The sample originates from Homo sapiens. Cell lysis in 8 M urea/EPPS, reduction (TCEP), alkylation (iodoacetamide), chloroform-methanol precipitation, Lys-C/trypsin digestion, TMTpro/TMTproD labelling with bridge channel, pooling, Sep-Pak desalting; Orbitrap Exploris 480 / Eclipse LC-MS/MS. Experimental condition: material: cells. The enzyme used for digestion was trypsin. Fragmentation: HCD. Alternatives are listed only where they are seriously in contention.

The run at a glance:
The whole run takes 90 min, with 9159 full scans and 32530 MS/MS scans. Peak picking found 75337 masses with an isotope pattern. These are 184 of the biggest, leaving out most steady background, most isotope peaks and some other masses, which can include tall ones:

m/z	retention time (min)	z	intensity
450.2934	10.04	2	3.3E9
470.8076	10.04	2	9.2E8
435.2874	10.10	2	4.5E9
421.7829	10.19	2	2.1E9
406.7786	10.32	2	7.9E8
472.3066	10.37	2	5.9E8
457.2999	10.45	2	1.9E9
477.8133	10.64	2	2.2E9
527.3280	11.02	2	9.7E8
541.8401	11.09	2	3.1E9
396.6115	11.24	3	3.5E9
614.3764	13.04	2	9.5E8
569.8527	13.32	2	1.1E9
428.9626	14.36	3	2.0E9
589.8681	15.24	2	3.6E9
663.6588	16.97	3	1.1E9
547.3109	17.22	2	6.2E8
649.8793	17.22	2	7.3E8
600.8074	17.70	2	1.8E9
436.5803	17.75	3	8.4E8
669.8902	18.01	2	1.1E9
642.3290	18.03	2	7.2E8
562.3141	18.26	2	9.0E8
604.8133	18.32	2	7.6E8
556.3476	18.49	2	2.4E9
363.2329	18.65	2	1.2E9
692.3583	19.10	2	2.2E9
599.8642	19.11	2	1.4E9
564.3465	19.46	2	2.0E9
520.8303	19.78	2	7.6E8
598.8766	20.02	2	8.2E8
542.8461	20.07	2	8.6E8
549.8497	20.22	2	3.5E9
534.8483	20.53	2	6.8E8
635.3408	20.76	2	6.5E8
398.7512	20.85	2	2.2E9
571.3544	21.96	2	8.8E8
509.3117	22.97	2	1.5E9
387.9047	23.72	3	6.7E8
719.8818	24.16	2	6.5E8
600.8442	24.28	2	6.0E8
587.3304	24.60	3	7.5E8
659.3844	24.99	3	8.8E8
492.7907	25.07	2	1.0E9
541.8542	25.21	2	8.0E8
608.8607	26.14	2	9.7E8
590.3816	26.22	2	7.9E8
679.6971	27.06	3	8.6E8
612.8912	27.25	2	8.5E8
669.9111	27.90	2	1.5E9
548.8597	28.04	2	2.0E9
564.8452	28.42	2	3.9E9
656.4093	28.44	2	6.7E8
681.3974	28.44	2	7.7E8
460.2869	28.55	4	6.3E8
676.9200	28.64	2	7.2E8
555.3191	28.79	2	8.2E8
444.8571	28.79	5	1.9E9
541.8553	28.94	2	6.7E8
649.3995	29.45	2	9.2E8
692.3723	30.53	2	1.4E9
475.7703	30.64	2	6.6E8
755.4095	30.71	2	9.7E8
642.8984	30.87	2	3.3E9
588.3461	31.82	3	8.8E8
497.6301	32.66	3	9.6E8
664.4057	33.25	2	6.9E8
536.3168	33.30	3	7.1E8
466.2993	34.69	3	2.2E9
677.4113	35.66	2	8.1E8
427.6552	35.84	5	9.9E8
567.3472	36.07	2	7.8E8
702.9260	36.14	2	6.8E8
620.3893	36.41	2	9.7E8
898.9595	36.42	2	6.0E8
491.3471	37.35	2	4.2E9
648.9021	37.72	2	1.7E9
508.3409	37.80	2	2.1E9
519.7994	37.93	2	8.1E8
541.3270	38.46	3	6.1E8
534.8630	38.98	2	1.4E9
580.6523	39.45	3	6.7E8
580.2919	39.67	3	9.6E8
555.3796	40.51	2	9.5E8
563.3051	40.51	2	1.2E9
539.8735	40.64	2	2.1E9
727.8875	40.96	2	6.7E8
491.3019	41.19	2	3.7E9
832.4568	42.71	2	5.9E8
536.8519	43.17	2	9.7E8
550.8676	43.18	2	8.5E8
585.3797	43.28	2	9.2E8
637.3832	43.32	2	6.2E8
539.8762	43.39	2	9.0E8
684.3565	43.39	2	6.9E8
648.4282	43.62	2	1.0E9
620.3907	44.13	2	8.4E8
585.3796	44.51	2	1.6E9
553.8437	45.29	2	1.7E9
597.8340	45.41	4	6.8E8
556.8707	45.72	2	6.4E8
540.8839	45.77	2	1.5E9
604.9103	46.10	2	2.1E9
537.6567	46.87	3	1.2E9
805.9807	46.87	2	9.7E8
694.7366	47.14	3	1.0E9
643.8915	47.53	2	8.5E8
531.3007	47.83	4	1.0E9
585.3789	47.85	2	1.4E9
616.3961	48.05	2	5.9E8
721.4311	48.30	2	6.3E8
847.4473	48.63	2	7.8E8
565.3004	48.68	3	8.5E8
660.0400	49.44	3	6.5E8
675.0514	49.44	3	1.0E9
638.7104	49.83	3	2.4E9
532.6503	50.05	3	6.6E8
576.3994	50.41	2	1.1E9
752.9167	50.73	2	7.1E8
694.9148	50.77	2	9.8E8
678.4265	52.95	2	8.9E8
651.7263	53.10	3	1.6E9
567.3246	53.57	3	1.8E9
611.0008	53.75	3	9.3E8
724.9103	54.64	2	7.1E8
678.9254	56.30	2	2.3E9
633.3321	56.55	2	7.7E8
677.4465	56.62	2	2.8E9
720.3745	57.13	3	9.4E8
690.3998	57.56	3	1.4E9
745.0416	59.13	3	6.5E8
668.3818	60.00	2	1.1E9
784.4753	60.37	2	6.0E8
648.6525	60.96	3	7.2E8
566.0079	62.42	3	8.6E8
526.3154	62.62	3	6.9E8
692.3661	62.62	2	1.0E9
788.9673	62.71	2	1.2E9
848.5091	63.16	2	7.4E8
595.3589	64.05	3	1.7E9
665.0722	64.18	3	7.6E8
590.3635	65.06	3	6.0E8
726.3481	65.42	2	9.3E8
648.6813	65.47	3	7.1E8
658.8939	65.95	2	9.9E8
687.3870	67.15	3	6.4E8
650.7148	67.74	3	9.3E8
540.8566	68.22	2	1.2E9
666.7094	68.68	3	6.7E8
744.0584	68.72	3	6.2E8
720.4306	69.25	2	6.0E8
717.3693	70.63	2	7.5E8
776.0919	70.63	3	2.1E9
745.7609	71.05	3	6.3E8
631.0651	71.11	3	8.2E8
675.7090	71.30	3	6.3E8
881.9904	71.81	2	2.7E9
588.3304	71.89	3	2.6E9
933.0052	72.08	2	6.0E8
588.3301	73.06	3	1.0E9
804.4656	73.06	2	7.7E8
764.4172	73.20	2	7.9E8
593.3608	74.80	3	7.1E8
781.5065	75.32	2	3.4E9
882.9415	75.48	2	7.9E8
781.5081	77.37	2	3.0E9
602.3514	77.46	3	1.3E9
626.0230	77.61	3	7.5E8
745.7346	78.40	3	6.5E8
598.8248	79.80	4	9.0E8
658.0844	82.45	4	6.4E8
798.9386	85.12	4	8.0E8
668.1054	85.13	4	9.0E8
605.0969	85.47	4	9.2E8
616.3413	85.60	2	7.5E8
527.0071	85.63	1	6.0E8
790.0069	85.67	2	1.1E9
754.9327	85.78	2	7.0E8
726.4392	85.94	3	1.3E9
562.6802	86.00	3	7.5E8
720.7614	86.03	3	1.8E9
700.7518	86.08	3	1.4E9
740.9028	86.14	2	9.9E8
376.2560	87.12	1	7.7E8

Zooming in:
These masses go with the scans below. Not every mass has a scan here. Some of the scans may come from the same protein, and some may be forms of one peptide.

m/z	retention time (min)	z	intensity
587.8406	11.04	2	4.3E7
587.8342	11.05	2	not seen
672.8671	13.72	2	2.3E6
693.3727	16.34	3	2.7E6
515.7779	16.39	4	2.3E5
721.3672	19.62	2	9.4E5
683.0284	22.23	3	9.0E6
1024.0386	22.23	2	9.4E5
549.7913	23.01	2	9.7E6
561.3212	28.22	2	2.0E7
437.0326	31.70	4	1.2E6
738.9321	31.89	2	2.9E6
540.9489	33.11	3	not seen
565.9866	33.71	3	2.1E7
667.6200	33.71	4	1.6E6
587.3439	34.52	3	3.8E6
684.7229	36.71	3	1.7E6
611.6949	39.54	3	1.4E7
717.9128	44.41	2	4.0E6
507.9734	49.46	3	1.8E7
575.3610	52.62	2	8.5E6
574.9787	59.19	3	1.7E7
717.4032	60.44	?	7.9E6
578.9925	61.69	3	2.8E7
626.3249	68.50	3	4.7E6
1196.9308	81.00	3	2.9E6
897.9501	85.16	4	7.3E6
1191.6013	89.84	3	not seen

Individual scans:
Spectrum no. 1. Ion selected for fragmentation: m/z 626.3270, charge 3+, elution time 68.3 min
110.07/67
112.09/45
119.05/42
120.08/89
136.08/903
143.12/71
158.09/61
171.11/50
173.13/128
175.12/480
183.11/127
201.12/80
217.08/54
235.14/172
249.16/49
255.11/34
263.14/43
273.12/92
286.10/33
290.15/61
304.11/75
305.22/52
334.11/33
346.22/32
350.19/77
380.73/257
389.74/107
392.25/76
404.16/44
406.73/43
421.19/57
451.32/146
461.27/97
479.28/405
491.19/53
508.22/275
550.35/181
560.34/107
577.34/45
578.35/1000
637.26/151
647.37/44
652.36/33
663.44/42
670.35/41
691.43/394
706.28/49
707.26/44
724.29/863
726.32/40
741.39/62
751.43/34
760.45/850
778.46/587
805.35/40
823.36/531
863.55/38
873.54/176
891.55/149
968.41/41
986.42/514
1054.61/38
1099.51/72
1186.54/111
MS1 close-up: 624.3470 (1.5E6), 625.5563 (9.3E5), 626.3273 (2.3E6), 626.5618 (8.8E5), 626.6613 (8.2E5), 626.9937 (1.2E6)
Peptide: (+304.21)-SSVISIYVSESMDR
Confidence in the match: confident, 99%
Competing matches: none
Source protein: Desmoglein-2 (DSG2, Q14126)
Assigned peaks:
175.12 y(1)
290.15 y(2)
421.19 y(3)
508.22 y(4)
637.26 y(5)
724.29 y(6)
823.36 y(7)
986.42 y(8)
1099.51 y(9)
1186.54 y(10)
392.25 b(1)
479.28 b(2)
578.35 b(3)
691.43 b(4)
778.46 b(5)
891.55 b(6)
1054.61 b(7)
158.09 y(1)-NH3
273.12 y(2)-NH3
404.16 y(3)-NH3
491.19 y(4)-NH3
706.28 y(6)-H2O
707.26 y(6)-NH3
805.35 y(7)-H2O
968.41 y(8)-H2O
461.27 b(2)-H2O
560.34 b(3)-H2O
760.45 b(5)-H2O
873.54 b(6)-H2O
550.35 a(3)
663.44 a(4)
863.55 a(6)
173.13 internal IS-CO
183.11 internal IS-H2O
201.12 internal IS
217.08 internal SE
235.14 internal YV-CO
263.14 internal YV
286.10 internal SES-H2O
304.11 internal SES
334.11 internal SMD
112.09 imm R-NH3
136.08 imm Y
305.22 intact tag

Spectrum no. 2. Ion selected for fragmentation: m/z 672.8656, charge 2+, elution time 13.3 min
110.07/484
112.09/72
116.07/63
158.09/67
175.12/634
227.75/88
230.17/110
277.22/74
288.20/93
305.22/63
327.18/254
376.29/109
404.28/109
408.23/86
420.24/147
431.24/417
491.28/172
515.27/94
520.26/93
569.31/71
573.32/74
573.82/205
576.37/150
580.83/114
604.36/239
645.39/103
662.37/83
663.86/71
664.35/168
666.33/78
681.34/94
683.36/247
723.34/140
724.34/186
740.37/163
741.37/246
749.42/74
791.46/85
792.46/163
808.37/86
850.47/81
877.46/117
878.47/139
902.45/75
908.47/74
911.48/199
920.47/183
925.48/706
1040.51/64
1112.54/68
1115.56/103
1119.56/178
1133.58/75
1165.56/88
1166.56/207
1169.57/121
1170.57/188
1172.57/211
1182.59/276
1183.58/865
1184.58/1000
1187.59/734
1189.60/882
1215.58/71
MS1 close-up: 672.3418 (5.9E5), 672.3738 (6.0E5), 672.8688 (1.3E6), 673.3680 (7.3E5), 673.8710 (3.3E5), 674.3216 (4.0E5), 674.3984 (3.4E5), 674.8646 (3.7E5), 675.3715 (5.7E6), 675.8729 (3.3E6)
Peptide: (+304.21)-DLENGSHIR
Confidence in the match: confident, 99%
Competing matches: none
Source protein: DNA replication licensing factor MCM3 (MCM3, P25205)
Assigned peaks:
175.12 y(1)
288.20 y(2)
569.31 y(5)
683.36 y(6)
925.48 y(8)
420.24 b(1)
662.37 b(3)
920.47 b(6)
158.09 y(1)-NH3
408.23 y(3)-NH3
666.33 y(6)-NH3
908.47 y(8)-NH3
902.45 b(6)-H2O
520.26 b(7)-H2O^2
663.86 parent-H2O^2
664.35 parent-NH3^2
110.07 imm H
112.09 imm R-NH3
305.22 intact tag

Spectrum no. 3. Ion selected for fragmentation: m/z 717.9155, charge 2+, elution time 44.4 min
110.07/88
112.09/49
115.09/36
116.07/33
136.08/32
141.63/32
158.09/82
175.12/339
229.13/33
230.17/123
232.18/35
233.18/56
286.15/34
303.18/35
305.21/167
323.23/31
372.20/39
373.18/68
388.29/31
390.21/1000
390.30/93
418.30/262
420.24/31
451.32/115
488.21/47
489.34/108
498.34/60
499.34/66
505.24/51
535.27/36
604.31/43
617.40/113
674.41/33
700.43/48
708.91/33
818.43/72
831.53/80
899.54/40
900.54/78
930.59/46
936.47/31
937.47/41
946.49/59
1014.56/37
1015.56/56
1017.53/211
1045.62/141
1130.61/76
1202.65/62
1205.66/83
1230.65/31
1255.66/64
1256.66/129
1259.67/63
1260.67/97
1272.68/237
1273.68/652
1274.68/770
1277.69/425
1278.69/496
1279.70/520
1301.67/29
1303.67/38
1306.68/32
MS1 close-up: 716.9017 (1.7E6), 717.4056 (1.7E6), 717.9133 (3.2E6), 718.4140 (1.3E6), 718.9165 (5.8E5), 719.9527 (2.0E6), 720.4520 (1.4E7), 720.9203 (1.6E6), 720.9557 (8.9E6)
Peptide: (+304.21)-LAQTLVDSGAR
Confidence in the match: confident, 99%
Competing matches: none
Source protein: Zinc finger protein 618 (ZNF618, Q5T7W0)
Assigned peaks:
175.12 y(1)
303.18 y(3)
390.21 y(4)
505.24 y(5)
604.31 y(6)
818.43 y(8)
946.49 y(9)
1017.53 y(10)
418.30 b(1)
489.34 b(2)
617.40 b(3)
831.53 b(5)
930.59 b(6)
1045.62 b(7)
158.09 y(1)-NH3
229.13 y(2)-NH3
286.15 y(3)-NH3
372.20 y(4)-H2O
373.18 y(4)-NH3
488.21 y(5)-NH3
700.43 b(4)-H2O
390.30 a(1)
708.91 parent-H2O^2
112.09 imm R-NH3
305.21 intact tag

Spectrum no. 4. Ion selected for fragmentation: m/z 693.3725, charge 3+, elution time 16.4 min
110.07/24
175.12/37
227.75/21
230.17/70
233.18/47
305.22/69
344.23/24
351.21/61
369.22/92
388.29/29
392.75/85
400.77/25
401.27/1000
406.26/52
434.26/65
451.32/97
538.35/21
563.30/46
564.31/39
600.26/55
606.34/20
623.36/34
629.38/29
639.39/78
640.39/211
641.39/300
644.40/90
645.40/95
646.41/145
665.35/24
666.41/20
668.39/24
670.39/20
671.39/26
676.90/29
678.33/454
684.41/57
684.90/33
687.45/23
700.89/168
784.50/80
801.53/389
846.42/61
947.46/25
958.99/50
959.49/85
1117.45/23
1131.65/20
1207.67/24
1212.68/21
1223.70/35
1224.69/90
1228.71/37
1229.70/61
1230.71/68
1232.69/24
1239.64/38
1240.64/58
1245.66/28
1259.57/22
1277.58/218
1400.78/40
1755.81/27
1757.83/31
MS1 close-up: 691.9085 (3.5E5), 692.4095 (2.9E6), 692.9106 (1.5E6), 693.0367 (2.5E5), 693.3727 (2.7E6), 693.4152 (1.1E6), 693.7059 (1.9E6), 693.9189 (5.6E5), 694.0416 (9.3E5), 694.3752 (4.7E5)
Peptide: (+304.21)-EEDPATGTGDPPRK(+304.21)
Confidence in the match: confident, 99%
Competing matches: none
Source protein: Ubiquitin carboxyl-terminal hydrolase 5 (USP5, P45974)
Assigned peaks:
451.32 y(1)
801.53 y(4)
401.27 y(4)^2
1131.65 y(8)
1232.69 y(9)
1400.78 y(11)
700.89 y(11)^2
434.26 b(1)
563.30 b(2)
678.33 b(3)
846.42 b(5)
947.46 b(6)
1277.58 b(10)
687.45 y(3)-NH3
344.23 y(3)-NH3^2
784.50 y(4)-NH3
392.75 y(4)-NH3^2
1259.57 b(10)-H2O
406.26 a(1)
351.21 internal PPR
305.22 intact tag

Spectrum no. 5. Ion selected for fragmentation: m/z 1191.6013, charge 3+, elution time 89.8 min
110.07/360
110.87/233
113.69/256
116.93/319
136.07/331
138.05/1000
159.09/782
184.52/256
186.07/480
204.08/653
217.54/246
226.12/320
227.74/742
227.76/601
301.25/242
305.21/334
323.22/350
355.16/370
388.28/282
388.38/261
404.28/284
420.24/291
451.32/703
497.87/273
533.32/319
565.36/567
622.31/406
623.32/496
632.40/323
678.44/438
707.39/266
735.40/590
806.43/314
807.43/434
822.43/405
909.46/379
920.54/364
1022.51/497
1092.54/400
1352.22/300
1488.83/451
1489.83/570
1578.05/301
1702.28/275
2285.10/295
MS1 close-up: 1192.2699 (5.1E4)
Peptide: (+304.21)-VEMGTSSQNDVDMSWIPQETLNQINK(+304.21)
Confidence in the match: probable, 90%
Competing matches: none
Source protein: Translocon-associated protein subunit alpha (SSR1, P43307)
Assigned peaks:
451.32 y(1)
565.36 y(2)
678.44 y(3)
920.54 y(5)
1488.83 y(10)
404.28 b(1)
533.32 b(2)
822.43 b(5)
909.46 b(6)
355.16 internal PQE
159.09 imm W
305.21 intact tag
1489.83 y(10) M+1

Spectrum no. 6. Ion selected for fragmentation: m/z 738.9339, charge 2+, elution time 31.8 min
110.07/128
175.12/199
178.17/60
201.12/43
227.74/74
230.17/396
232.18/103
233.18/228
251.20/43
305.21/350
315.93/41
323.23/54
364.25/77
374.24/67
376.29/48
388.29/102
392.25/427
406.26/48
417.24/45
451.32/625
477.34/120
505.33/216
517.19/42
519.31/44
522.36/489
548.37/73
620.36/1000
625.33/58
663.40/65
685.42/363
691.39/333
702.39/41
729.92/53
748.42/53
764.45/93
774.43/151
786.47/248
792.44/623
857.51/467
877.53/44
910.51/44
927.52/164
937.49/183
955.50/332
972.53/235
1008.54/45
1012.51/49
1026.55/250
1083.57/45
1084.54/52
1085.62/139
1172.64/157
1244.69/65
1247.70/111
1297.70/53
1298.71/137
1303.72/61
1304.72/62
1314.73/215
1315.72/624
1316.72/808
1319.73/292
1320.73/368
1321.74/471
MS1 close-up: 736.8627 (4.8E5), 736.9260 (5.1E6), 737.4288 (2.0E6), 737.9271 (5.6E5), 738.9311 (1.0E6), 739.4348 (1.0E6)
Peptide: (+304.21)-SIDATYAK(+304.21)
Confidence in the match: confident, 99%
Competing matches: none
Source protein: DNA replication licensing factor MCM3 (MCM3, P25205)
Assigned peaks:
451.32 y(1)
522.36 y(2)
685.42 y(3)
786.47 y(4)
857.51 y(5)
972.53 y(6)
1085.62 y(7)
392.25 b(1)
505.33 b(2)
620.36 b(3)
691.39 b(4)
792.44 b(5)
955.50 b(6)
1026.55 b(7)
774.43 b(5)-H2O
937.49 b(6)-H2O
1008.54 b(7)-H2O
364.25 a(1)
477.34 a(2)
663.40 a(4)
764.45 a(5)
927.52 a(6)
305.21 intact tag

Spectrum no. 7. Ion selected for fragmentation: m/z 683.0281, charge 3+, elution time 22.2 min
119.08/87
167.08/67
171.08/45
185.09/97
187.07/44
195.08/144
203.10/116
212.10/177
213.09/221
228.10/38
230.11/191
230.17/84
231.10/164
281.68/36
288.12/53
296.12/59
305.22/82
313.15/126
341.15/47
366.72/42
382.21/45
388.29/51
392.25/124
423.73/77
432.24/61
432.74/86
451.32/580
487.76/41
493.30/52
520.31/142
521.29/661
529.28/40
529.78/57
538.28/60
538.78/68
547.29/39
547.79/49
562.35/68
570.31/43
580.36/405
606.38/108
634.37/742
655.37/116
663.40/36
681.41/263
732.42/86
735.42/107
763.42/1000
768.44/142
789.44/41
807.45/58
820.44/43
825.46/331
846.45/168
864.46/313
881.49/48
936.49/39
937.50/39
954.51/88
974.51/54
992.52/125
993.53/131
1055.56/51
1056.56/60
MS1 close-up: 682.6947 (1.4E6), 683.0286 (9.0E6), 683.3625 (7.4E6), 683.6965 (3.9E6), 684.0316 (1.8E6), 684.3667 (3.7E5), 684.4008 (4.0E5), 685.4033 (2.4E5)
Peptide: (+304.21)-SEIETQTEGSTEK(+304.21)
Confidence in the match: confident, 99%
Competing matches: none
Source protein: Optineurin (OPTN, Q96CV9)
Assigned peaks:
451.32 y(1)
580.36 y(2)
681.41 y(3)
768.44 y(4)
825.46 y(5)
954.51 y(6)
1055.56 y(7)
392.25 b(1)
521.29 b(2)
634.37 b(3)
763.42 b(4)
864.46 b(5)
992.52 b(6)
562.35 y(2)-H2O
281.68 y(2)-H2O^2
663.40 y(3)-H2O
807.45 y(5)-H2O
936.49 y(6)-H2O
846.45 b(5)-H2O
974.51 b(6)-H2O
493.30 a(2)
606.38 a(3)
735.42 a(4)
187.07 internal EG
203.10 internal ET-CO
212.10 internal TQ-H2O
213.09 internal ET-H2O
230.11 internal TQ
231.10 internal ET
288.12 internal TEG
305.22 intact tag
937.50 y(6)-H2O M+1
993.53 b(6) M+1
1056.56 y(7) M+1

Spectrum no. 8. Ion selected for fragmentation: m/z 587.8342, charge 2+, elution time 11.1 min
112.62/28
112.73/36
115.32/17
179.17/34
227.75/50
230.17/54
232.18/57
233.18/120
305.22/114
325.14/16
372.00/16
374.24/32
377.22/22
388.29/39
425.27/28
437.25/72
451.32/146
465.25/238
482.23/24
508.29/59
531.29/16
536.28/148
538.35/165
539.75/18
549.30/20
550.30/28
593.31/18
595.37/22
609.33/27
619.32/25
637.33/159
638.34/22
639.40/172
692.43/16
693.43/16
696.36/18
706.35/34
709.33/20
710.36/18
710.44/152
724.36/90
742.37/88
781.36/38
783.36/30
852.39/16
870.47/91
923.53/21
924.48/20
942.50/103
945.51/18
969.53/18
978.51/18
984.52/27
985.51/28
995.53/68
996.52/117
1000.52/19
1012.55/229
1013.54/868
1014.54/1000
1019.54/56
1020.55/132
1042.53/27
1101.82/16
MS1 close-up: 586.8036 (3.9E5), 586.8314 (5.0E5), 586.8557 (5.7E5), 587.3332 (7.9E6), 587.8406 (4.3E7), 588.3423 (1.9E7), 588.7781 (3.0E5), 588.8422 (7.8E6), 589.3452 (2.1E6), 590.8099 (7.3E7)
Peptide: (+304.21)-C(+57.02)ATLLHR
Confidence in the match: probable, 85%
Competing matches: none
Source protein: Zinc finger protein 618 (ZNF618, Q5T7W0)
Assigned peaks:
425.27 y(3)
538.35 y(4)
639.40 y(5)
710.44 y(6)
465.25 b(1)
536.28 b(2)
637.33 b(3)
692.43 y(6)-H2O
619.32 b(3)-H2O
437.25 a(1)
508.29 a(2)
609.33 a(3)
305.22 intact tag

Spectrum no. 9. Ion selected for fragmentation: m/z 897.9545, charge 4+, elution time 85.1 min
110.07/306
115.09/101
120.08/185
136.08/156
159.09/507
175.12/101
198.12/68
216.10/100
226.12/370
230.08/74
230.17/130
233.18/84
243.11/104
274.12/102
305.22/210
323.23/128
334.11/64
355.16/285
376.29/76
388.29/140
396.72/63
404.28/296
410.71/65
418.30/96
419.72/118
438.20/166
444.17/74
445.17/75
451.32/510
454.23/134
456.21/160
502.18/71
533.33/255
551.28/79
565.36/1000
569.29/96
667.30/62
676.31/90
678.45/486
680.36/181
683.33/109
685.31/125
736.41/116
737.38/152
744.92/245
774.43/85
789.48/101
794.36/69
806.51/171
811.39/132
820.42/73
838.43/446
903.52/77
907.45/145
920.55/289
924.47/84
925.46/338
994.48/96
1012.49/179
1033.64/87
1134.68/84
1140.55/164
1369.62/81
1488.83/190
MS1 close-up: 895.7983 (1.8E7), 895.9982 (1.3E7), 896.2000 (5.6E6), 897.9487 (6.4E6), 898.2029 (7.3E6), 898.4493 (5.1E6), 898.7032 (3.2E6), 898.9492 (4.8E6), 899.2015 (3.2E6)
Compared with scan 5, the neutral mass is about 16.01 Da heavier. Recurring here: scan 5's b(1), b(2), y(1), y(2), y(3), y(5) and y(10). Shifted by that mass: scan 5's b(5) to 838.43, b(6) to 925.46.
Peptide: (+304.21)-VEM(+15.99)GTSSQNDVDMSWIPQETLNQINK(+304.21)
Confidence in the match: confident, 99%
Competing matches: none
Source protein: Translocon-associated protein subunit alpha (SSR1, P43307)
Assigned peaks:
451.32 y(1)
565.36 y(2)
678.45 y(3)
806.51 y(4)
920.55 y(5)
1033.64 y(6)
1134.68 y(7)
1488.83 y(10)
744.92 y(10)^2
404.28 b(1)
533.33 b(2)
680.36 b(3)
737.38 b(4)
838.43 b(5)
925.46 b(6)
1012.49 b(7)
1140.55 b(8)
1369.62 b(10)
789.48 y(4)-NH3
903.52 y(5)-NH3
736.41 y(10)-NH3^2
774.43 b(5)-CH4SO
820.42 b(5)-H2O
907.45 b(6)-H2O
994.48 b(7)-H2O
376.29 a(1)
198.12 internal PQ-CO
216.10 internal SQ
226.12 internal PQ
230.08 internal ND
243.11 internal QN
274.12 internal SW
334.11 internal EM(+15.99)G
355.16 internal PQE
444.17 internal NDVD
445.17 internal SQND
456.21 internal PQET
569.29 internal PQETL
683.33 internal PQETLN
159.09 imm W
305.22 intact tag

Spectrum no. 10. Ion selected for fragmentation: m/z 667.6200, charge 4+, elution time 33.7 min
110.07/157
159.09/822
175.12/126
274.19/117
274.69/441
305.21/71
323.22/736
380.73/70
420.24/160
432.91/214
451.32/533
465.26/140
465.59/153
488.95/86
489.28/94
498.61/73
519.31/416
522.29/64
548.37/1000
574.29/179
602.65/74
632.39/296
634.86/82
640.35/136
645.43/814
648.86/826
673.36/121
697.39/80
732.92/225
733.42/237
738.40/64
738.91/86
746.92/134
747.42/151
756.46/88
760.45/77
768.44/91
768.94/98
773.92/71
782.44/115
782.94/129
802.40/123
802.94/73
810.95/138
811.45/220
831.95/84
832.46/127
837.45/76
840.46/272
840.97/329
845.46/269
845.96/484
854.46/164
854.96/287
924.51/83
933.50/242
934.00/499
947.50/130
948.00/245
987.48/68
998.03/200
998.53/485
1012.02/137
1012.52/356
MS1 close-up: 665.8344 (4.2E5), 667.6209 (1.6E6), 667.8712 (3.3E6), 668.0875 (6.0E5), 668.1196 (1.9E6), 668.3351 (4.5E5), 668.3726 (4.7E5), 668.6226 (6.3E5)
Peptide: (+304.21)-RRPQGEGPNPVAGSWEPPK(+304.21)
Confidence in the match: confident, 99%
Competing matches: none
Source protein: Tumor necrosis factor receptor superfamily member 3 (LTBR, P36941)
Assigned peaks:
451.32 y(1)
548.37 y(2)
274.69 y(2)^2
645.43 y(3)
323.22 y(3)^2
648.86 b(9)^2
432.91 b(9)^3
697.39 b(10)^2
465.26 b(10)^3
746.92 b(11)^2
782.44 b(12)^2
810.95 b(13)^2
854.46 b(14)^2
947.50 b(15)^2
1012.02 b(16)^2
756.46 y(4)-H2O
640.35 b(9)-NH3^2
738.40 b(11)-NH3^2
773.92 b(12)-NH3^2
845.46 b(14)-H2O^2
845.96 b(14)-NH3^2
159.09 imm W
305.21 intact tag
465.59 b(10)^3 M+1
738.91 b(11)-NH3^2 M+1
747.42 b(11)^2 M+1
782.94 b(12)^2 M+1
811.45 b(13)^2 M+1
854.96 b(14)^2 M+1
948.00 b(15)^2 M+1

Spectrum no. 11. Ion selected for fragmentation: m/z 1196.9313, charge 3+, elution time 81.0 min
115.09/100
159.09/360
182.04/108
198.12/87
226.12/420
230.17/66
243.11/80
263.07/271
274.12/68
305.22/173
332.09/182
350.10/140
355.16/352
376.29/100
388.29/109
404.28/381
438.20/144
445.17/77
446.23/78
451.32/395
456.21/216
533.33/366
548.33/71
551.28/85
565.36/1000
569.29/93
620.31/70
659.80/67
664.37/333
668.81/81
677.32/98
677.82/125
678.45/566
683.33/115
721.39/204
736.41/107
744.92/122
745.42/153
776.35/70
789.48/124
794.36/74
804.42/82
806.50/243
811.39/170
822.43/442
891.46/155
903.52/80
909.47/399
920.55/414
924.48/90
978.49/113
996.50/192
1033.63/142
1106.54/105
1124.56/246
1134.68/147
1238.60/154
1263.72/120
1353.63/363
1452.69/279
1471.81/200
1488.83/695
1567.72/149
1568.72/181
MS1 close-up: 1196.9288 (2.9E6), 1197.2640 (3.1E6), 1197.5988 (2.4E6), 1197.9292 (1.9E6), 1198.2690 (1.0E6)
The same neutral mass as scan 9, in a different charge state, but 4 min earlier. A modification may sit on another residue here, which would move the fragments between the two sites. Shared peaks include that scan's y(2), y(3), y(4), y(5), y(6), y(7), y(10) and y(10)^2.
Peptide: (+304.21)-VEMGTSSQNDVDM(+15.99)SWIPQETLNQINK(+304.21)
Confidence in the match: confident, 99%
Competing matches: none
Source protein: Translocon-associated protein subunit alpha (SSR1, P43307)
Assigned peaks:
451.32 y(1)
565.36 y(2)
678.45 y(3)
806.50 y(4)
920.55 y(5)
1033.63 y(6)
1134.68 y(7)
1263.72 y(8)
1488.83 y(10)
744.92 y(10)^2
404.28 b(1)
533.33 b(2)
664.37 b(3)
721.39 b(4)
822.43 b(5)
909.47 b(6)
996.50 b(7)
1124.56 b(8)
1238.60 b(9)
1353.63 b(10)
1452.69 b(11)
1567.72 b(12)
548.33 y(2)-NH3
789.48 y(4)-NH3
903.52 y(5)-NH3
1471.81 y(10)-NH3
736.41 y(10)-NH3^2
804.42 b(5)-H2O
891.46 b(6)-H2O
978.49 b(7)-H2O
1106.54 b(8)-H2O
376.29 a(1)
198.12 internal PQ-CO
226.12 internal PQ
243.11 internal QN
263.07 internal DM(+15.99)
274.12 internal SW
332.09 internal DM(+15.99)S-H2O
350.10 internal DM(+15.99)S
355.16 internal PQE
445.17 internal SQND
456.21 internal PQET
569.29 internal PQETL
683.33 internal PQETLN
159.09 imm W
305.22 intact tag
745.42 y(10)^2 M+1
1568.72 b(12) M+1

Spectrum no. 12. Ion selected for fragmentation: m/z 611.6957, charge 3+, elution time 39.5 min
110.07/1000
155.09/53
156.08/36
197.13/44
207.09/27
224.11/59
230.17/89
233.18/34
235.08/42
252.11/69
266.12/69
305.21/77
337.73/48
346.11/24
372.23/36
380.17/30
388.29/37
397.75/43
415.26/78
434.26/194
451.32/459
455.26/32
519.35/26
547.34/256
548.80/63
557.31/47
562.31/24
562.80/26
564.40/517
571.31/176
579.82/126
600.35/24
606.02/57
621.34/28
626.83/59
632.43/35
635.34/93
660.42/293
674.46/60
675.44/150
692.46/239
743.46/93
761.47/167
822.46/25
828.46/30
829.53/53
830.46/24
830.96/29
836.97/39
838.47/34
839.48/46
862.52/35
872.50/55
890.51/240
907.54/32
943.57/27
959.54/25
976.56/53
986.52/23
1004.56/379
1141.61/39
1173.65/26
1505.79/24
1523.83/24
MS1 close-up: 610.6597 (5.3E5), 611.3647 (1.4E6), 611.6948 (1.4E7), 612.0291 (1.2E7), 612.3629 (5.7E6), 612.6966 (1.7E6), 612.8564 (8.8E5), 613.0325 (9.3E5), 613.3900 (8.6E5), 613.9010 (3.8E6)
Peptide: (+304.21)-ELLTENHQLK(+304.21)
Confidence in the match: confident, 99%
Competing matches: none
Source protein: Optineurin (OPTN, Q96CV9)
Assigned peaks:
451.32 y(1)
564.40 y(2)
692.46 y(3)
415.26 y(4)^2
943.57 y(5)
1173.65 y(7)
434.26 b(1)
547.34 b(2)
660.42 b(3)
761.47 b(4)
890.51 b(5)
1004.56 b(6)
1141.61 b(7)
571.31 b(7)^2
635.34 b(8)^2
674.46 y(3)-H2O
675.44 y(3)-NH3
743.46 b(4)-H2O
872.50 b(5)-H2O
562.31 b(7)-H2O^2
562.80 b(7)-NH3^2
626.83 b(8)-NH3^2
519.35 a(2)
632.43 a(3)
862.52 a(5)
976.56 a(6)
606.02 parent-NH3^3
224.11 internal NH-CO
252.11 internal NH
266.12 internal HQ
380.17 internal NHQ
110.07 imm H
305.21 intact tag

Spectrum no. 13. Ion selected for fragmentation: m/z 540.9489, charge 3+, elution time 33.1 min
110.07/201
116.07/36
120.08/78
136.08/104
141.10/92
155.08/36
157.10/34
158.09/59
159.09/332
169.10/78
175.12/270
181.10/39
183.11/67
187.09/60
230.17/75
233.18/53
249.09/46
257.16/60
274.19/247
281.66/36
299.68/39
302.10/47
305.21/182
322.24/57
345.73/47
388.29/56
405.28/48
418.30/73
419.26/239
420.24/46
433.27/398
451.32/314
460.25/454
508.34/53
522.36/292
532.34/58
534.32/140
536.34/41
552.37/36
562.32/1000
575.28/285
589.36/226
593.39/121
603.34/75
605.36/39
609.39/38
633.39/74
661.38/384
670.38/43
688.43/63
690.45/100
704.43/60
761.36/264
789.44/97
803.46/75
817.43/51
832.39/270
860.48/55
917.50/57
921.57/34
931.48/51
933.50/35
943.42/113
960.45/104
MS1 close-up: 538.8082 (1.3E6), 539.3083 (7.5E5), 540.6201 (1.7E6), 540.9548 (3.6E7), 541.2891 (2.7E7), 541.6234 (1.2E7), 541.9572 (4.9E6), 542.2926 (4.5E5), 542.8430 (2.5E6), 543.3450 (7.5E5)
Peptide: (+304.21)-QEVQAWDGEVR
Confidence in the match: confident, 99%
Competing matches: none
Source protein: Ubiquitin carboxyl-terminal hydrolase 5 (USP5, P45974)
Assigned peaks:
175.12 y(1)
274.19 y(2)
460.25 y(4)
575.28 y(5)
761.36 y(6)
832.39 y(7)
960.45 y(8)
433.27 b(1)
562.32 b(2)
661.38 b(3)
789.44 b(4)
860.48 b(5)
158.09 y(1)-NH3
257.16 y(2)-NH3
943.42 y(8)-NH3
405.28 a(1)
534.32 a(2)
633.39 a(3)
302.10 internal DGE
159.09 imm W
305.21 intact tag

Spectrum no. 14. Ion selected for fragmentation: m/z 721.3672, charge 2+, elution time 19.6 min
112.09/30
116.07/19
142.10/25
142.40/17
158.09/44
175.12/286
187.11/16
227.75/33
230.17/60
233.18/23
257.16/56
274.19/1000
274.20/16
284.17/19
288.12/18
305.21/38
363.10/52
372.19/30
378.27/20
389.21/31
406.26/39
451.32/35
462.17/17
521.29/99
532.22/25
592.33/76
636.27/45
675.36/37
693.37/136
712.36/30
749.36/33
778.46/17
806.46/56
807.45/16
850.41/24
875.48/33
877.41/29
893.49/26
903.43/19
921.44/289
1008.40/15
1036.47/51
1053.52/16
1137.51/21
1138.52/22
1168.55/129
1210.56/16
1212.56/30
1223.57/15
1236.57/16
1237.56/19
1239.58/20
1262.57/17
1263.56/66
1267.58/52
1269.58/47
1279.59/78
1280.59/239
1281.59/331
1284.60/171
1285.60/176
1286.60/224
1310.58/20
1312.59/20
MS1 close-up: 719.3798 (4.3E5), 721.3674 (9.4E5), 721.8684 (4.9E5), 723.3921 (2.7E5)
Peptide: (+304.21)-TDATLSC(+57.02)DVR
Confidence in the match: confident, 99%
Competing matches: none
Source protein: Nectin-2 (NECTIN2, Q92692)
Assigned peaks:
175.12 y(1)
274.19 y(2)
389.21 y(3)
636.27 y(5)
749.36 y(6)
850.41 y(7)
921.44 y(8)
1036.47 y(9)
406.26 b(1)
521.29 b(2)
592.33 b(3)
693.37 b(4)
806.46 b(5)
893.49 b(6)
1053.52 b(7)
1168.55 b(8)
158.09 y(1)-NH3
257.16 y(2)-NH3
372.19 y(3)-NH3
532.22 y(4)-NH3
903.43 y(8)-H2O
675.36 b(4)-H2O
875.48 b(6)-H2O
378.27 a(1)
778.46 a(5)
712.36 parent-H2O^2
288.12 internal DAT
363.10 internal SC(+57.02)D
462.17 internal SC(+57.02)DV
112.09 imm R-NH3
305.21 intact tag

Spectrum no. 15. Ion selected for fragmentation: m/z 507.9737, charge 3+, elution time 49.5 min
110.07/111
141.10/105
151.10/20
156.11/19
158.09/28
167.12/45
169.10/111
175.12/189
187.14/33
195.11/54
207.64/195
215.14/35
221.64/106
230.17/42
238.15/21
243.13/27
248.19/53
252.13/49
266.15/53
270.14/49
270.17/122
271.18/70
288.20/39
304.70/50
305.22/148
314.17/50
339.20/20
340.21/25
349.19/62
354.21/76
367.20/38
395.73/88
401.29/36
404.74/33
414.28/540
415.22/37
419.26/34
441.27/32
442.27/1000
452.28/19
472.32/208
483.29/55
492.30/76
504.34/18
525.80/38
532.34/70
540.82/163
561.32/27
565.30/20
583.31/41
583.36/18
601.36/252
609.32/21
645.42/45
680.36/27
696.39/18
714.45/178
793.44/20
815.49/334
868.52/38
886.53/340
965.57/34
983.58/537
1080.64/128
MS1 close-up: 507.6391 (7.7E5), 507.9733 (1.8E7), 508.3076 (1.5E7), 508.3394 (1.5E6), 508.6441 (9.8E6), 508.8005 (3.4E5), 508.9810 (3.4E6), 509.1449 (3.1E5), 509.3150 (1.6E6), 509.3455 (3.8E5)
Peptide: (+304.21)-HPPATLEAIIR
Confidence in the match: confident, 99%
Competing matches: none
Source protein: Lysine-specific demethylase 5C (KDM5C, P41229) (or a close relative)
Assigned peaks:
175.12 y(1)
288.20 y(2)
401.29 y(3)
472.32 y(4)
601.36 y(5)
714.45 y(6)
815.49 y(7)
886.53 y(8)
983.58 y(9)
492.30 y(9)^2
1080.64 y(10)
540.82 y(10)^2
442.27 b(1)
221.64 b(1)^2
270.17 b(2)^2
354.21 b(4)^2
404.74 b(5)^2
525.80 b(7)^2
561.32 b(8)^2
158.09 y(1)-NH3
271.18 y(2)-NH3
583.36 y(5)-H2O
868.52 y(8)-H2O
965.57 y(9)-H2O
483.29 y(9)-H2O^2
395.73 b(5)-H2O^2
414.28 a(1)
141.10 internal PA-CO
167.12 internal PP-CO
169.10 internal PA
187.14 internal TL-CO
195.11 internal PP
215.14 internal TL
243.13 internal LE
252.13 internal PAT-H2O
266.15 internal PPA
270.14 internal PAT
314.17 internal LEA
367.20 internal PPAT
415.22 internal ATLE
583.31 internal PATLEA
609.32 internal PPATLE
110.07 imm H
305.22 intact tag

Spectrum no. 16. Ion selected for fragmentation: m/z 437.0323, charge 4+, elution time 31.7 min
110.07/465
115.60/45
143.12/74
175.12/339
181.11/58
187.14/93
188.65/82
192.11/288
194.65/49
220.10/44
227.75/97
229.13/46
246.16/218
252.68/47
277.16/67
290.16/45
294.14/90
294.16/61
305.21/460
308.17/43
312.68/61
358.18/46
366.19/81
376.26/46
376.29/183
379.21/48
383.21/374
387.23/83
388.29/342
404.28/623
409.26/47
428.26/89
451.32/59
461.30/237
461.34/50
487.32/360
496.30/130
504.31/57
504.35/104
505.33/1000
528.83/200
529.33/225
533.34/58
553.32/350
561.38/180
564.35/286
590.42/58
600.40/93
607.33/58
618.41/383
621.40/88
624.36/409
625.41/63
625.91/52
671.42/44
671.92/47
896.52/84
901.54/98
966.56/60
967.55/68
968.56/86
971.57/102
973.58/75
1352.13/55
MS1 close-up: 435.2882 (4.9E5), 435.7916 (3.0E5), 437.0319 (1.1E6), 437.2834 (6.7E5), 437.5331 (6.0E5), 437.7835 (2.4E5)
Peptide: (+304.21)-VTIAK(+304.21)AGIHAR
Confidence in the match: confident, 99%
Competing matches: none
Source protein: DNA replication licensing factor MCM3 (MCM3, P25205)
Assigned peaks:
175.12 y(1)
246.16 y(2)
383.21 y(3)
192.11 y(3)^2
496.30 y(4)
553.32 y(5)
277.16 y(5)^2
624.36 y(6)
312.68 y(6)^2
528.83 y(7)^2
564.35 y(8)^2
671.42 y(10)^2
404.28 b(1)
505.33 b(2)
618.41 b(3)
561.38 b(5)^2
625.41 b(7)^2
229.13 y(2)-NH3
366.19 y(3)-NH3
607.33 y(6)-NH3
487.32 b(2)-H2O
600.40 b(3)-H2O
376.29 a(1)
590.42 a(3)
308.17 internal GIH
379.21 internal AGIH
504.35 internal AK(+304.21)
110.07 imm H
305.21 intact tag
529.33 y(7)^2 M+1
671.92 y(10)^2 M+1

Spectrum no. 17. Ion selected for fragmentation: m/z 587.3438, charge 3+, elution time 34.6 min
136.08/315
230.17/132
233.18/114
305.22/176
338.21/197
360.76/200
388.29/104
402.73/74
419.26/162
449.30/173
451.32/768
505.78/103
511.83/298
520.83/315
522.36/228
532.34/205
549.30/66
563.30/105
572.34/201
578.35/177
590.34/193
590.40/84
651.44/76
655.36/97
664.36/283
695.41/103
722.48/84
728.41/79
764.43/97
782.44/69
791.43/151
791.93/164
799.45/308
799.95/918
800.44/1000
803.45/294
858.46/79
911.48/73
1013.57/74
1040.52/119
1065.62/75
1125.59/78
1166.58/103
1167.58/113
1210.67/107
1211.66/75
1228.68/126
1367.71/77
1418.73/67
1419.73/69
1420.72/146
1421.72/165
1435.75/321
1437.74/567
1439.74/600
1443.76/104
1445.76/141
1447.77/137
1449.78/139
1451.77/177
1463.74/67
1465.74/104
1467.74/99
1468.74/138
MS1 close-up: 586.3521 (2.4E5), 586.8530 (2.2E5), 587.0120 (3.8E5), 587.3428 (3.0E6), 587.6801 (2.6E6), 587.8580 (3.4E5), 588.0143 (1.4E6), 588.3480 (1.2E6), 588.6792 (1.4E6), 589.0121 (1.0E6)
Peptide: (+304.21)-RVDEAYSLAK(+304.21)
Confidence in the match: confident, 99%
Competing matches: none
Source protein: Rotatin (RTTN, Q86VV8)
Assigned peaks:
451.32 y(1)
522.36 y(2)
722.48 y(4)
338.21 b(3)^2
402.73 b(4)^2
1125.59 b(7)
563.30 b(7)^2
655.36 b(9)^2
858.46 b(5)-NH3
136.08 imm Y
305.22 intact tag

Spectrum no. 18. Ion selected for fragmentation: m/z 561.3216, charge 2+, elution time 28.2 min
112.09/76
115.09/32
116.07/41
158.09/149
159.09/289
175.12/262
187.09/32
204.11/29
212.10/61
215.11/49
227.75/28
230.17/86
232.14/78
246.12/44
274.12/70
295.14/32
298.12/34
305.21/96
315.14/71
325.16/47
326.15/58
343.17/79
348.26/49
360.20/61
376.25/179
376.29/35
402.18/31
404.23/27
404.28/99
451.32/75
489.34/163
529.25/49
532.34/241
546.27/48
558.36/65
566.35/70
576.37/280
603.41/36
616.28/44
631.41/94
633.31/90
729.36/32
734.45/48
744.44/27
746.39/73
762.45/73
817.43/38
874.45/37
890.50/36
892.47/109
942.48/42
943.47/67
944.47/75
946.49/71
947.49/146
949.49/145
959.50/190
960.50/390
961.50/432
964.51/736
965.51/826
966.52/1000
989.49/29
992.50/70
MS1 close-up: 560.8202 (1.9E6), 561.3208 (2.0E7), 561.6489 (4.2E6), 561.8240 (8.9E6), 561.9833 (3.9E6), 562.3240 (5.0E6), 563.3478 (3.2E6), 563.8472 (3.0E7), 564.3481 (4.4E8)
Peptide: (+304.21)-AISWQGR
Confidence in the match: confident, 99%
Competing matches: none
Source protein: Lysine-specific demethylase 5C (KDM5C, P41229)
Assigned peaks:
175.12 y(1)
232.14 y(2)
360.20 y(3)
546.27 y(4)
633.31 y(5)
746.39 y(6)
376.25 b(1)
489.34 b(2)
576.37 b(3)
762.45 b(4)
890.50 b(5)
158.09 y(1)-NH3
215.11 y(2)-NH3
343.17 y(3)-NH3
529.25 y(4)-NH3
616.28 y(5)-NH3
729.36 y(6)-NH3
558.36 b(3)-H2O
744.44 b(4)-H2O
348.26 a(1)
734.45 a(4)
402.18 internal SWQ
112.09 imm R-NH3
159.09 imm W
305.21 intact tag

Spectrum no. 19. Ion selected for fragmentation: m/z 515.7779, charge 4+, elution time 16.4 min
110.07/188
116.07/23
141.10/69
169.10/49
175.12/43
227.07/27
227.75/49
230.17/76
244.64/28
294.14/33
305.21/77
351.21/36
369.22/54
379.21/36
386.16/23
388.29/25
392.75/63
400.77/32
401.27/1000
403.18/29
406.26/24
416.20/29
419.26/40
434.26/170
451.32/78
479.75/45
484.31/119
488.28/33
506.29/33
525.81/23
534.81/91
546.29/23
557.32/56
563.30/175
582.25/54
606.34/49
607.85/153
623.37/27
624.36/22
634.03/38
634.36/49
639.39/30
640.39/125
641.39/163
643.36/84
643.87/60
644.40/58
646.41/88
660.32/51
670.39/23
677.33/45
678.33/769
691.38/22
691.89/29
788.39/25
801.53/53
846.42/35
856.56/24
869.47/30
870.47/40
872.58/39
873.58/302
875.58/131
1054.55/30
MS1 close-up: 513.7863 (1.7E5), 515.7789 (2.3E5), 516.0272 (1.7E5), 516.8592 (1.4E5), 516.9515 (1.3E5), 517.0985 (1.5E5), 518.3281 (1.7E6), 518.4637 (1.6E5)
Relative to scan 4, this peptide measures about 18.01 Da lighter. The peaks in common include that scan's b(1), b(2), b(3), b(5), y(1), y(4) and y(4)^2. Moved by the same mass, divided by the ion's charge: scan 4's y(11)^2 to 691.89.
Peptide: (+304.21)-EEDPATGT(-18.01)GDPPRK(+304.21)
Confidence in the match: possible, 55%
Competing matches: (+304.21)-EEDPATGTGD(-18.01)PPRK(+304.21) - unlikely, 25%; (+304.21)-EEDPAT(-18.01)GTGDPPRK(+304.21) - unlikely, 5%
Source protein: Ubiquitin carboxyl-terminal hydrolase 5 (USP5, P45974)
Assigned peaks for the first candidate:
451.32 y(1)
801.53 y(4)
401.27 y(4)^2
557.32 y(8)^2
607.85 y(9)^2
643.36 y(10)^2
691.89 y(11)^2
434.26 b(1)
563.30 b(2)
678.33 b(3)
846.42 b(5)
392.75 y(4)-NH3^2
634.36 y(10)-H2O^2
660.32 b(3)-H2O
406.26 a(1)
141.10 internal PA-CO
169.10 internal PA
351.21 internal PPR
305.21 intact tag

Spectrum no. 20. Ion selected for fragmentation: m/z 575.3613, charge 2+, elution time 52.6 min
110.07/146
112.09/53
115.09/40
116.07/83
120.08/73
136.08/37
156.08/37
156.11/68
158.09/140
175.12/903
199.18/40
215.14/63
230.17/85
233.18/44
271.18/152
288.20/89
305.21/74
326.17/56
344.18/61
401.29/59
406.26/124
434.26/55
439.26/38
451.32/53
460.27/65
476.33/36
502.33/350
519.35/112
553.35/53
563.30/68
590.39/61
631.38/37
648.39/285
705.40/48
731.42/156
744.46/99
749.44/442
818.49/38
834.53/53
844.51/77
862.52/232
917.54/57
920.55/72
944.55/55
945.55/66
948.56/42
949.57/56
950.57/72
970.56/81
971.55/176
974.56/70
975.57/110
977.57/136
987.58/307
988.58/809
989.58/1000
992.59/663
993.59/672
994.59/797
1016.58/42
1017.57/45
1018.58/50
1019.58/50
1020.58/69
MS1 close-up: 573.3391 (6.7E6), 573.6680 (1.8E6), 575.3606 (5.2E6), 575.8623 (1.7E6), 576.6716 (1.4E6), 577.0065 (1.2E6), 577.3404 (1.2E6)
Peptide: (+304.21)-TLETLIR
Confidence in the match: possible, 45%
Competing matches: (+304.21)-TLETLLR - possible, 45%; (+304.21)-TLETILR - unlikely, 10%
Source protein: DNA replication licensing factor MCM3 (MCM3, P25205) (or a close relative)
Assigned peaks for the first candidate:
175.12 y(1)
288.20 y(2)
401.29 y(3)
502.33 y(4)
631.38 y(5)
744.46 y(6)
406.26 b(1)
519.35 b(2)
648.39 b(3)
749.44 b(4)
862.52 b(5)
158.09 y(1)-NH3
271.18 y(2)-NH3
731.42 b(4)-H2O
844.51 b(5)-H2O
834.53 a(5)
326.17 internal LET-H2O
344.18 internal LET
112.09 imm R-NH3
305.21 intact tag

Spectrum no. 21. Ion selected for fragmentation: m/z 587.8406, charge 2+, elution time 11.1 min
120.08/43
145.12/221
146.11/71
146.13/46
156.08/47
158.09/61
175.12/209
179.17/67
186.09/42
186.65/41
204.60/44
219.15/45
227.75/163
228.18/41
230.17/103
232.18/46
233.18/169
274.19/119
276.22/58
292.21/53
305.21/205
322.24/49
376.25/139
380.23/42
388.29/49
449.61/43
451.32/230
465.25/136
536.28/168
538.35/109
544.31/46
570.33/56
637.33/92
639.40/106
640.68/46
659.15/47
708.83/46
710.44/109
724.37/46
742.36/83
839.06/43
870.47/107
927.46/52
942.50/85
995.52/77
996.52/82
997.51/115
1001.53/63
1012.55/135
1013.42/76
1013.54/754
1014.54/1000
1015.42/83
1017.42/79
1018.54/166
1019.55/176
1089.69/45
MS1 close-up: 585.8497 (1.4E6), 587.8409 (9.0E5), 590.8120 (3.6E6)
Same precursor as scan 8 and at about the same time. The peaks in common include that scan's b(1), b(2), b(3), y(4), y(5) and y(6).
Peptide: (+304.21)-C(+57.02)ATLLHR
Confidence in the match: probable, 90%
Competing matches: none
Source protein: Zinc finger protein 618 (ZNF618, Q5T7W0)
Assigned peaks:
175.12 y(1)
538.35 y(4)
639.40 y(5)
710.44 y(6)
465.25 b(1)
536.28 b(2)
637.33 b(3)
158.09 y(1)-NH3
305.21 intact tag

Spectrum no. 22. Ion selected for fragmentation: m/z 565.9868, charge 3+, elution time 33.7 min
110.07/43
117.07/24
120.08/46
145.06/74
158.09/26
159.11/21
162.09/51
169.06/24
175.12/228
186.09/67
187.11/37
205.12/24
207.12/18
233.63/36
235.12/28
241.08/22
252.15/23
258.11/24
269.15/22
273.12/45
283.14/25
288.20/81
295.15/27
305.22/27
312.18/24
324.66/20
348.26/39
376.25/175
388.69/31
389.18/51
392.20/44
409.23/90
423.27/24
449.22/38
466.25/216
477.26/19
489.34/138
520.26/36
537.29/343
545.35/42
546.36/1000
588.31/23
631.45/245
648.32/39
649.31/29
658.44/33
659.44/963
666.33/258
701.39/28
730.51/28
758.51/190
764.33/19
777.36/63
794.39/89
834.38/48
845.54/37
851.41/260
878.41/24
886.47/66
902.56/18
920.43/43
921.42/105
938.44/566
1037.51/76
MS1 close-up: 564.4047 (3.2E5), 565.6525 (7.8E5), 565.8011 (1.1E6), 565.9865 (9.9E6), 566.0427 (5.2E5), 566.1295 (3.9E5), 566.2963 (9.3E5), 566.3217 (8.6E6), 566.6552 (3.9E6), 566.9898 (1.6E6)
Peptide: (+304.21)-ALGLVSGQEAGPHR
Confidence in the match: confident, 99%
Competing matches: none
Source protein: Lysine-specific demethylase 5C (KDM5C, P41229)
Assigned peaks:
175.12 y(1)
312.18 y(2)
409.23 y(3)
205.12 y(3)^2
466.25 y(4)
233.63 y(4)^2
537.29 y(5)
269.15 y(5)^2
666.33 y(6)
794.39 y(7)
851.41 y(8)
938.44 y(9)
1037.51 y(10)
376.25 b(1)
489.34 b(2)
546.36 b(3)
659.44 b(4)
758.51 b(5)
845.54 b(6)
902.56 b(7)
158.09 y(1)-NH3
295.15 y(2)-NH3
392.20 y(3)-NH3
449.22 y(4)-NH3
520.26 y(5)-NH3
648.32 y(6)-H2O
649.31 y(6)-NH3
324.66 y(6)-H2O^2
777.36 y(7)-NH3
388.69 y(7)-H2O^2
389.18 y(7)-NH3^2
834.38 y(8)-NH3
920.43 y(9)-H2O
921.42 y(9)-NH3
348.26 a(1)
631.45 a(4)
730.51 a(5)
117.07 internal SG-CO
145.06 internal SG
159.11 internal VS-CO
186.09 internal GQ
187.11 internal VS
207.12 internal PH-CO
235.12 internal PH
258.11 internal QE
273.12 internal SGQ
110.07 imm H
305.22 intact tag

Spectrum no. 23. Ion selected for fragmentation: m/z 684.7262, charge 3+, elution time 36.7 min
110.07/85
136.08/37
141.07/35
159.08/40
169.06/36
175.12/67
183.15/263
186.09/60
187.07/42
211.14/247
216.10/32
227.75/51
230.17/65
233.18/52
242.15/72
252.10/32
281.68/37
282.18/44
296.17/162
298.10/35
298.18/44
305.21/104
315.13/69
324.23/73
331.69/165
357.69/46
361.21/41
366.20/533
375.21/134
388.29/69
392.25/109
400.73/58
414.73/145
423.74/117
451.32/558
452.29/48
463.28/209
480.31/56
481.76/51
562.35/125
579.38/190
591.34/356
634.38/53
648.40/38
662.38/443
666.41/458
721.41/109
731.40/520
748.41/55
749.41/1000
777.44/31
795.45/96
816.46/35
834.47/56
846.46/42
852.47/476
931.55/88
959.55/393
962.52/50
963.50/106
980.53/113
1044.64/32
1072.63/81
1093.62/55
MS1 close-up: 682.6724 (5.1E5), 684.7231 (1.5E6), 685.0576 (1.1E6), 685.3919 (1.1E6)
Peptide: (+304.21)-SAQASPLLQGESQK(+304.21)
Confidence in the match: confident, 99%
Competing matches: none
Source protein: Rotatin (RTTN, Q86VV8)
Assigned peaks:
451.32 y(1)
579.38 y(2)
666.41 y(3)
795.45 y(4)
852.47 y(5)
980.53 y(6)
1093.62 y(7)
392.25 b(1)
463.28 b(2)
591.34 b(3)
662.38 b(4)
749.41 b(5)
846.46 b(6)
959.55 b(7)
1072.63 b(8)
562.35 y(2)-NH3
281.68 y(2)-NH3^2
648.40 y(3)-H2O
777.44 y(4)-H2O
834.47 y(5)-H2O
962.52 y(6)-H2O
963.50 y(6)-NH3
481.76 y(6)-H2O^2
731.40 b(5)-H2O
634.38 a(4)
721.41 a(5)
931.55 a(7)
1044.64 a(8)
141.07 internal AS-H2O
159.08 internal AS
169.06 internal GE-H2O
183.15 internal PL-CO
186.09 internal QG
187.07 internal GE
211.14 internal PL
216.10 internal SQ
242.15 internal LQ
298.18 internal SPL
315.13 internal QGE
324.23 internal PLL
452.29 internal PLLQ
305.21 intact tag

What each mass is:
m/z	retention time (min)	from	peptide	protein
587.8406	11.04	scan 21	(+304.21)-C(+57.02)ATLLHR	ZNF618
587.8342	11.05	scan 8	(+304.21)-C(+57.02)ATLLHR	ZNF618
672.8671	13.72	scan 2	(+304.21)-DLENGSHIR	MCM3
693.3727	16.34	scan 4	(+304.21)-EEDPATGTGDPPRK(+304.21)	USP5
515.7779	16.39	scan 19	(+304.21)-EEDPATGT(-18.01)GDPPRK(+304.21) (site uncertain)	USP5
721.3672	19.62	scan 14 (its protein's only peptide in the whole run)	(+304.21)-TDATLSC(+57.02)DVR	NECTIN2 (rests on one peptide)
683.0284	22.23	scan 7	(+304.21)-SEIETQTEGSTEK(+304.21)	OPTN
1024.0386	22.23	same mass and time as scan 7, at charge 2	(+304.21)-SEIETQTEGSTEK(+304.21)	OPTN
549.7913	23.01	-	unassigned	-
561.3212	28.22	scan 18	(+304.21)-AISWQGR	KDM5C
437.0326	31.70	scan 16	(+304.21)-VTIAK(+304.21)AGIHAR	MCM3
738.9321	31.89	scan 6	(+304.21)-SIDATYAK(+304.21)	MCM3
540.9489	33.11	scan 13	(+304.21)-QEVQAWDGEVR	USP5
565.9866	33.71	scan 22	(+304.21)-ALGLVSGQEAGPHR	KDM5C
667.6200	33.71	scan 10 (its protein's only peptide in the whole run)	(+304.21)-RRPQGEGPNPVAGSWEPPK(+304.21)	LTBR (rests on one peptide)
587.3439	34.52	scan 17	(+304.21)-RVDEAYSLAK(+304.21)	RTTN
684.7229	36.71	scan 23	(+304.21)-SAQASPLLQGESQK(+304.21)	RTTN
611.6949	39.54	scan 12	(+304.21)-ELLTENHQLK(+304.21)	OPTN
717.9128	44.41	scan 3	(+304.21)-LAQTLVDSGAR	ZNF618
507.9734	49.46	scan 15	(+304.21)-HPPATLEAIIR	KDM5C (or a close relative)
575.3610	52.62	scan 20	(+304.21)-TLETLIR (I or L uncertain)	MCM3 (or a close relative)
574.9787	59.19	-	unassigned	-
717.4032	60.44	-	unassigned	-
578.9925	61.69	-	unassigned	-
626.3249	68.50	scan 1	(+304.21)-SSVISIYVSESMDR	DSG2
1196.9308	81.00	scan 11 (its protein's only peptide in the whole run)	(+304.21)-VEMGTSSQNDVDM(+15.99)SWIPQETLNQINK(+304.21)	SSR1 (rests on one peptide)
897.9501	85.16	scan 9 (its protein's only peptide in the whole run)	(+304.21)-VEM(+15.99)GTSSQNDVDMSWIPQETLNQINK(+304.21)	SSR1 (rests on one peptide)
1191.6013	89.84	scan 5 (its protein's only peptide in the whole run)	(+304.21)-VEMGTSSQNDVDMSWIPQETLNQINK(+304.21)	SSR1 (rests on one peptide)

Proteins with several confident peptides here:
- Scans 2, 6, 16 and 20: 4 peptides of DNA replication licensing factor MCM3 (MCM3, P25205). These scans cover residues 86-93, 328-336, 431-441 and 617-623 of its 808 residues. 1 of the peptides could also come from a close relative.
- Scans 3, 8 and 21: 2 peptides of Zinc finger protein 618 (ZNF618, Q5T7W0). These scans cover residues 331-337 and 495-505 of its 954 residues.
- Scans 4, 13 and 19: 2 peptides of Ubiquitin carboxyl-terminal hydrolase 5 (USP5, P45974). These scans cover residues 81-94 and 164-174 of its 858 residues.
- Scans 7 and 12: 2 peptides of Optineurin (OPTN, Q96CV9). These scans cover residues 46-55 and 272-284 of its 577 residues.
- Scans 15, 18 and 22: 3 peptides of Lysine-specific demethylase 5C (KDM5C, P41229). These scans cover residues 829-842, 997-1007 and 1285-1291 of its 1560 residues. 1 of the peptides could also come from a close relative.
- Scans 17 and 23: 2 peptides of Rotatin (RTTN, Q86VV8). These scans cover residues 604-617 and 2188-2197 of its 2226 residues.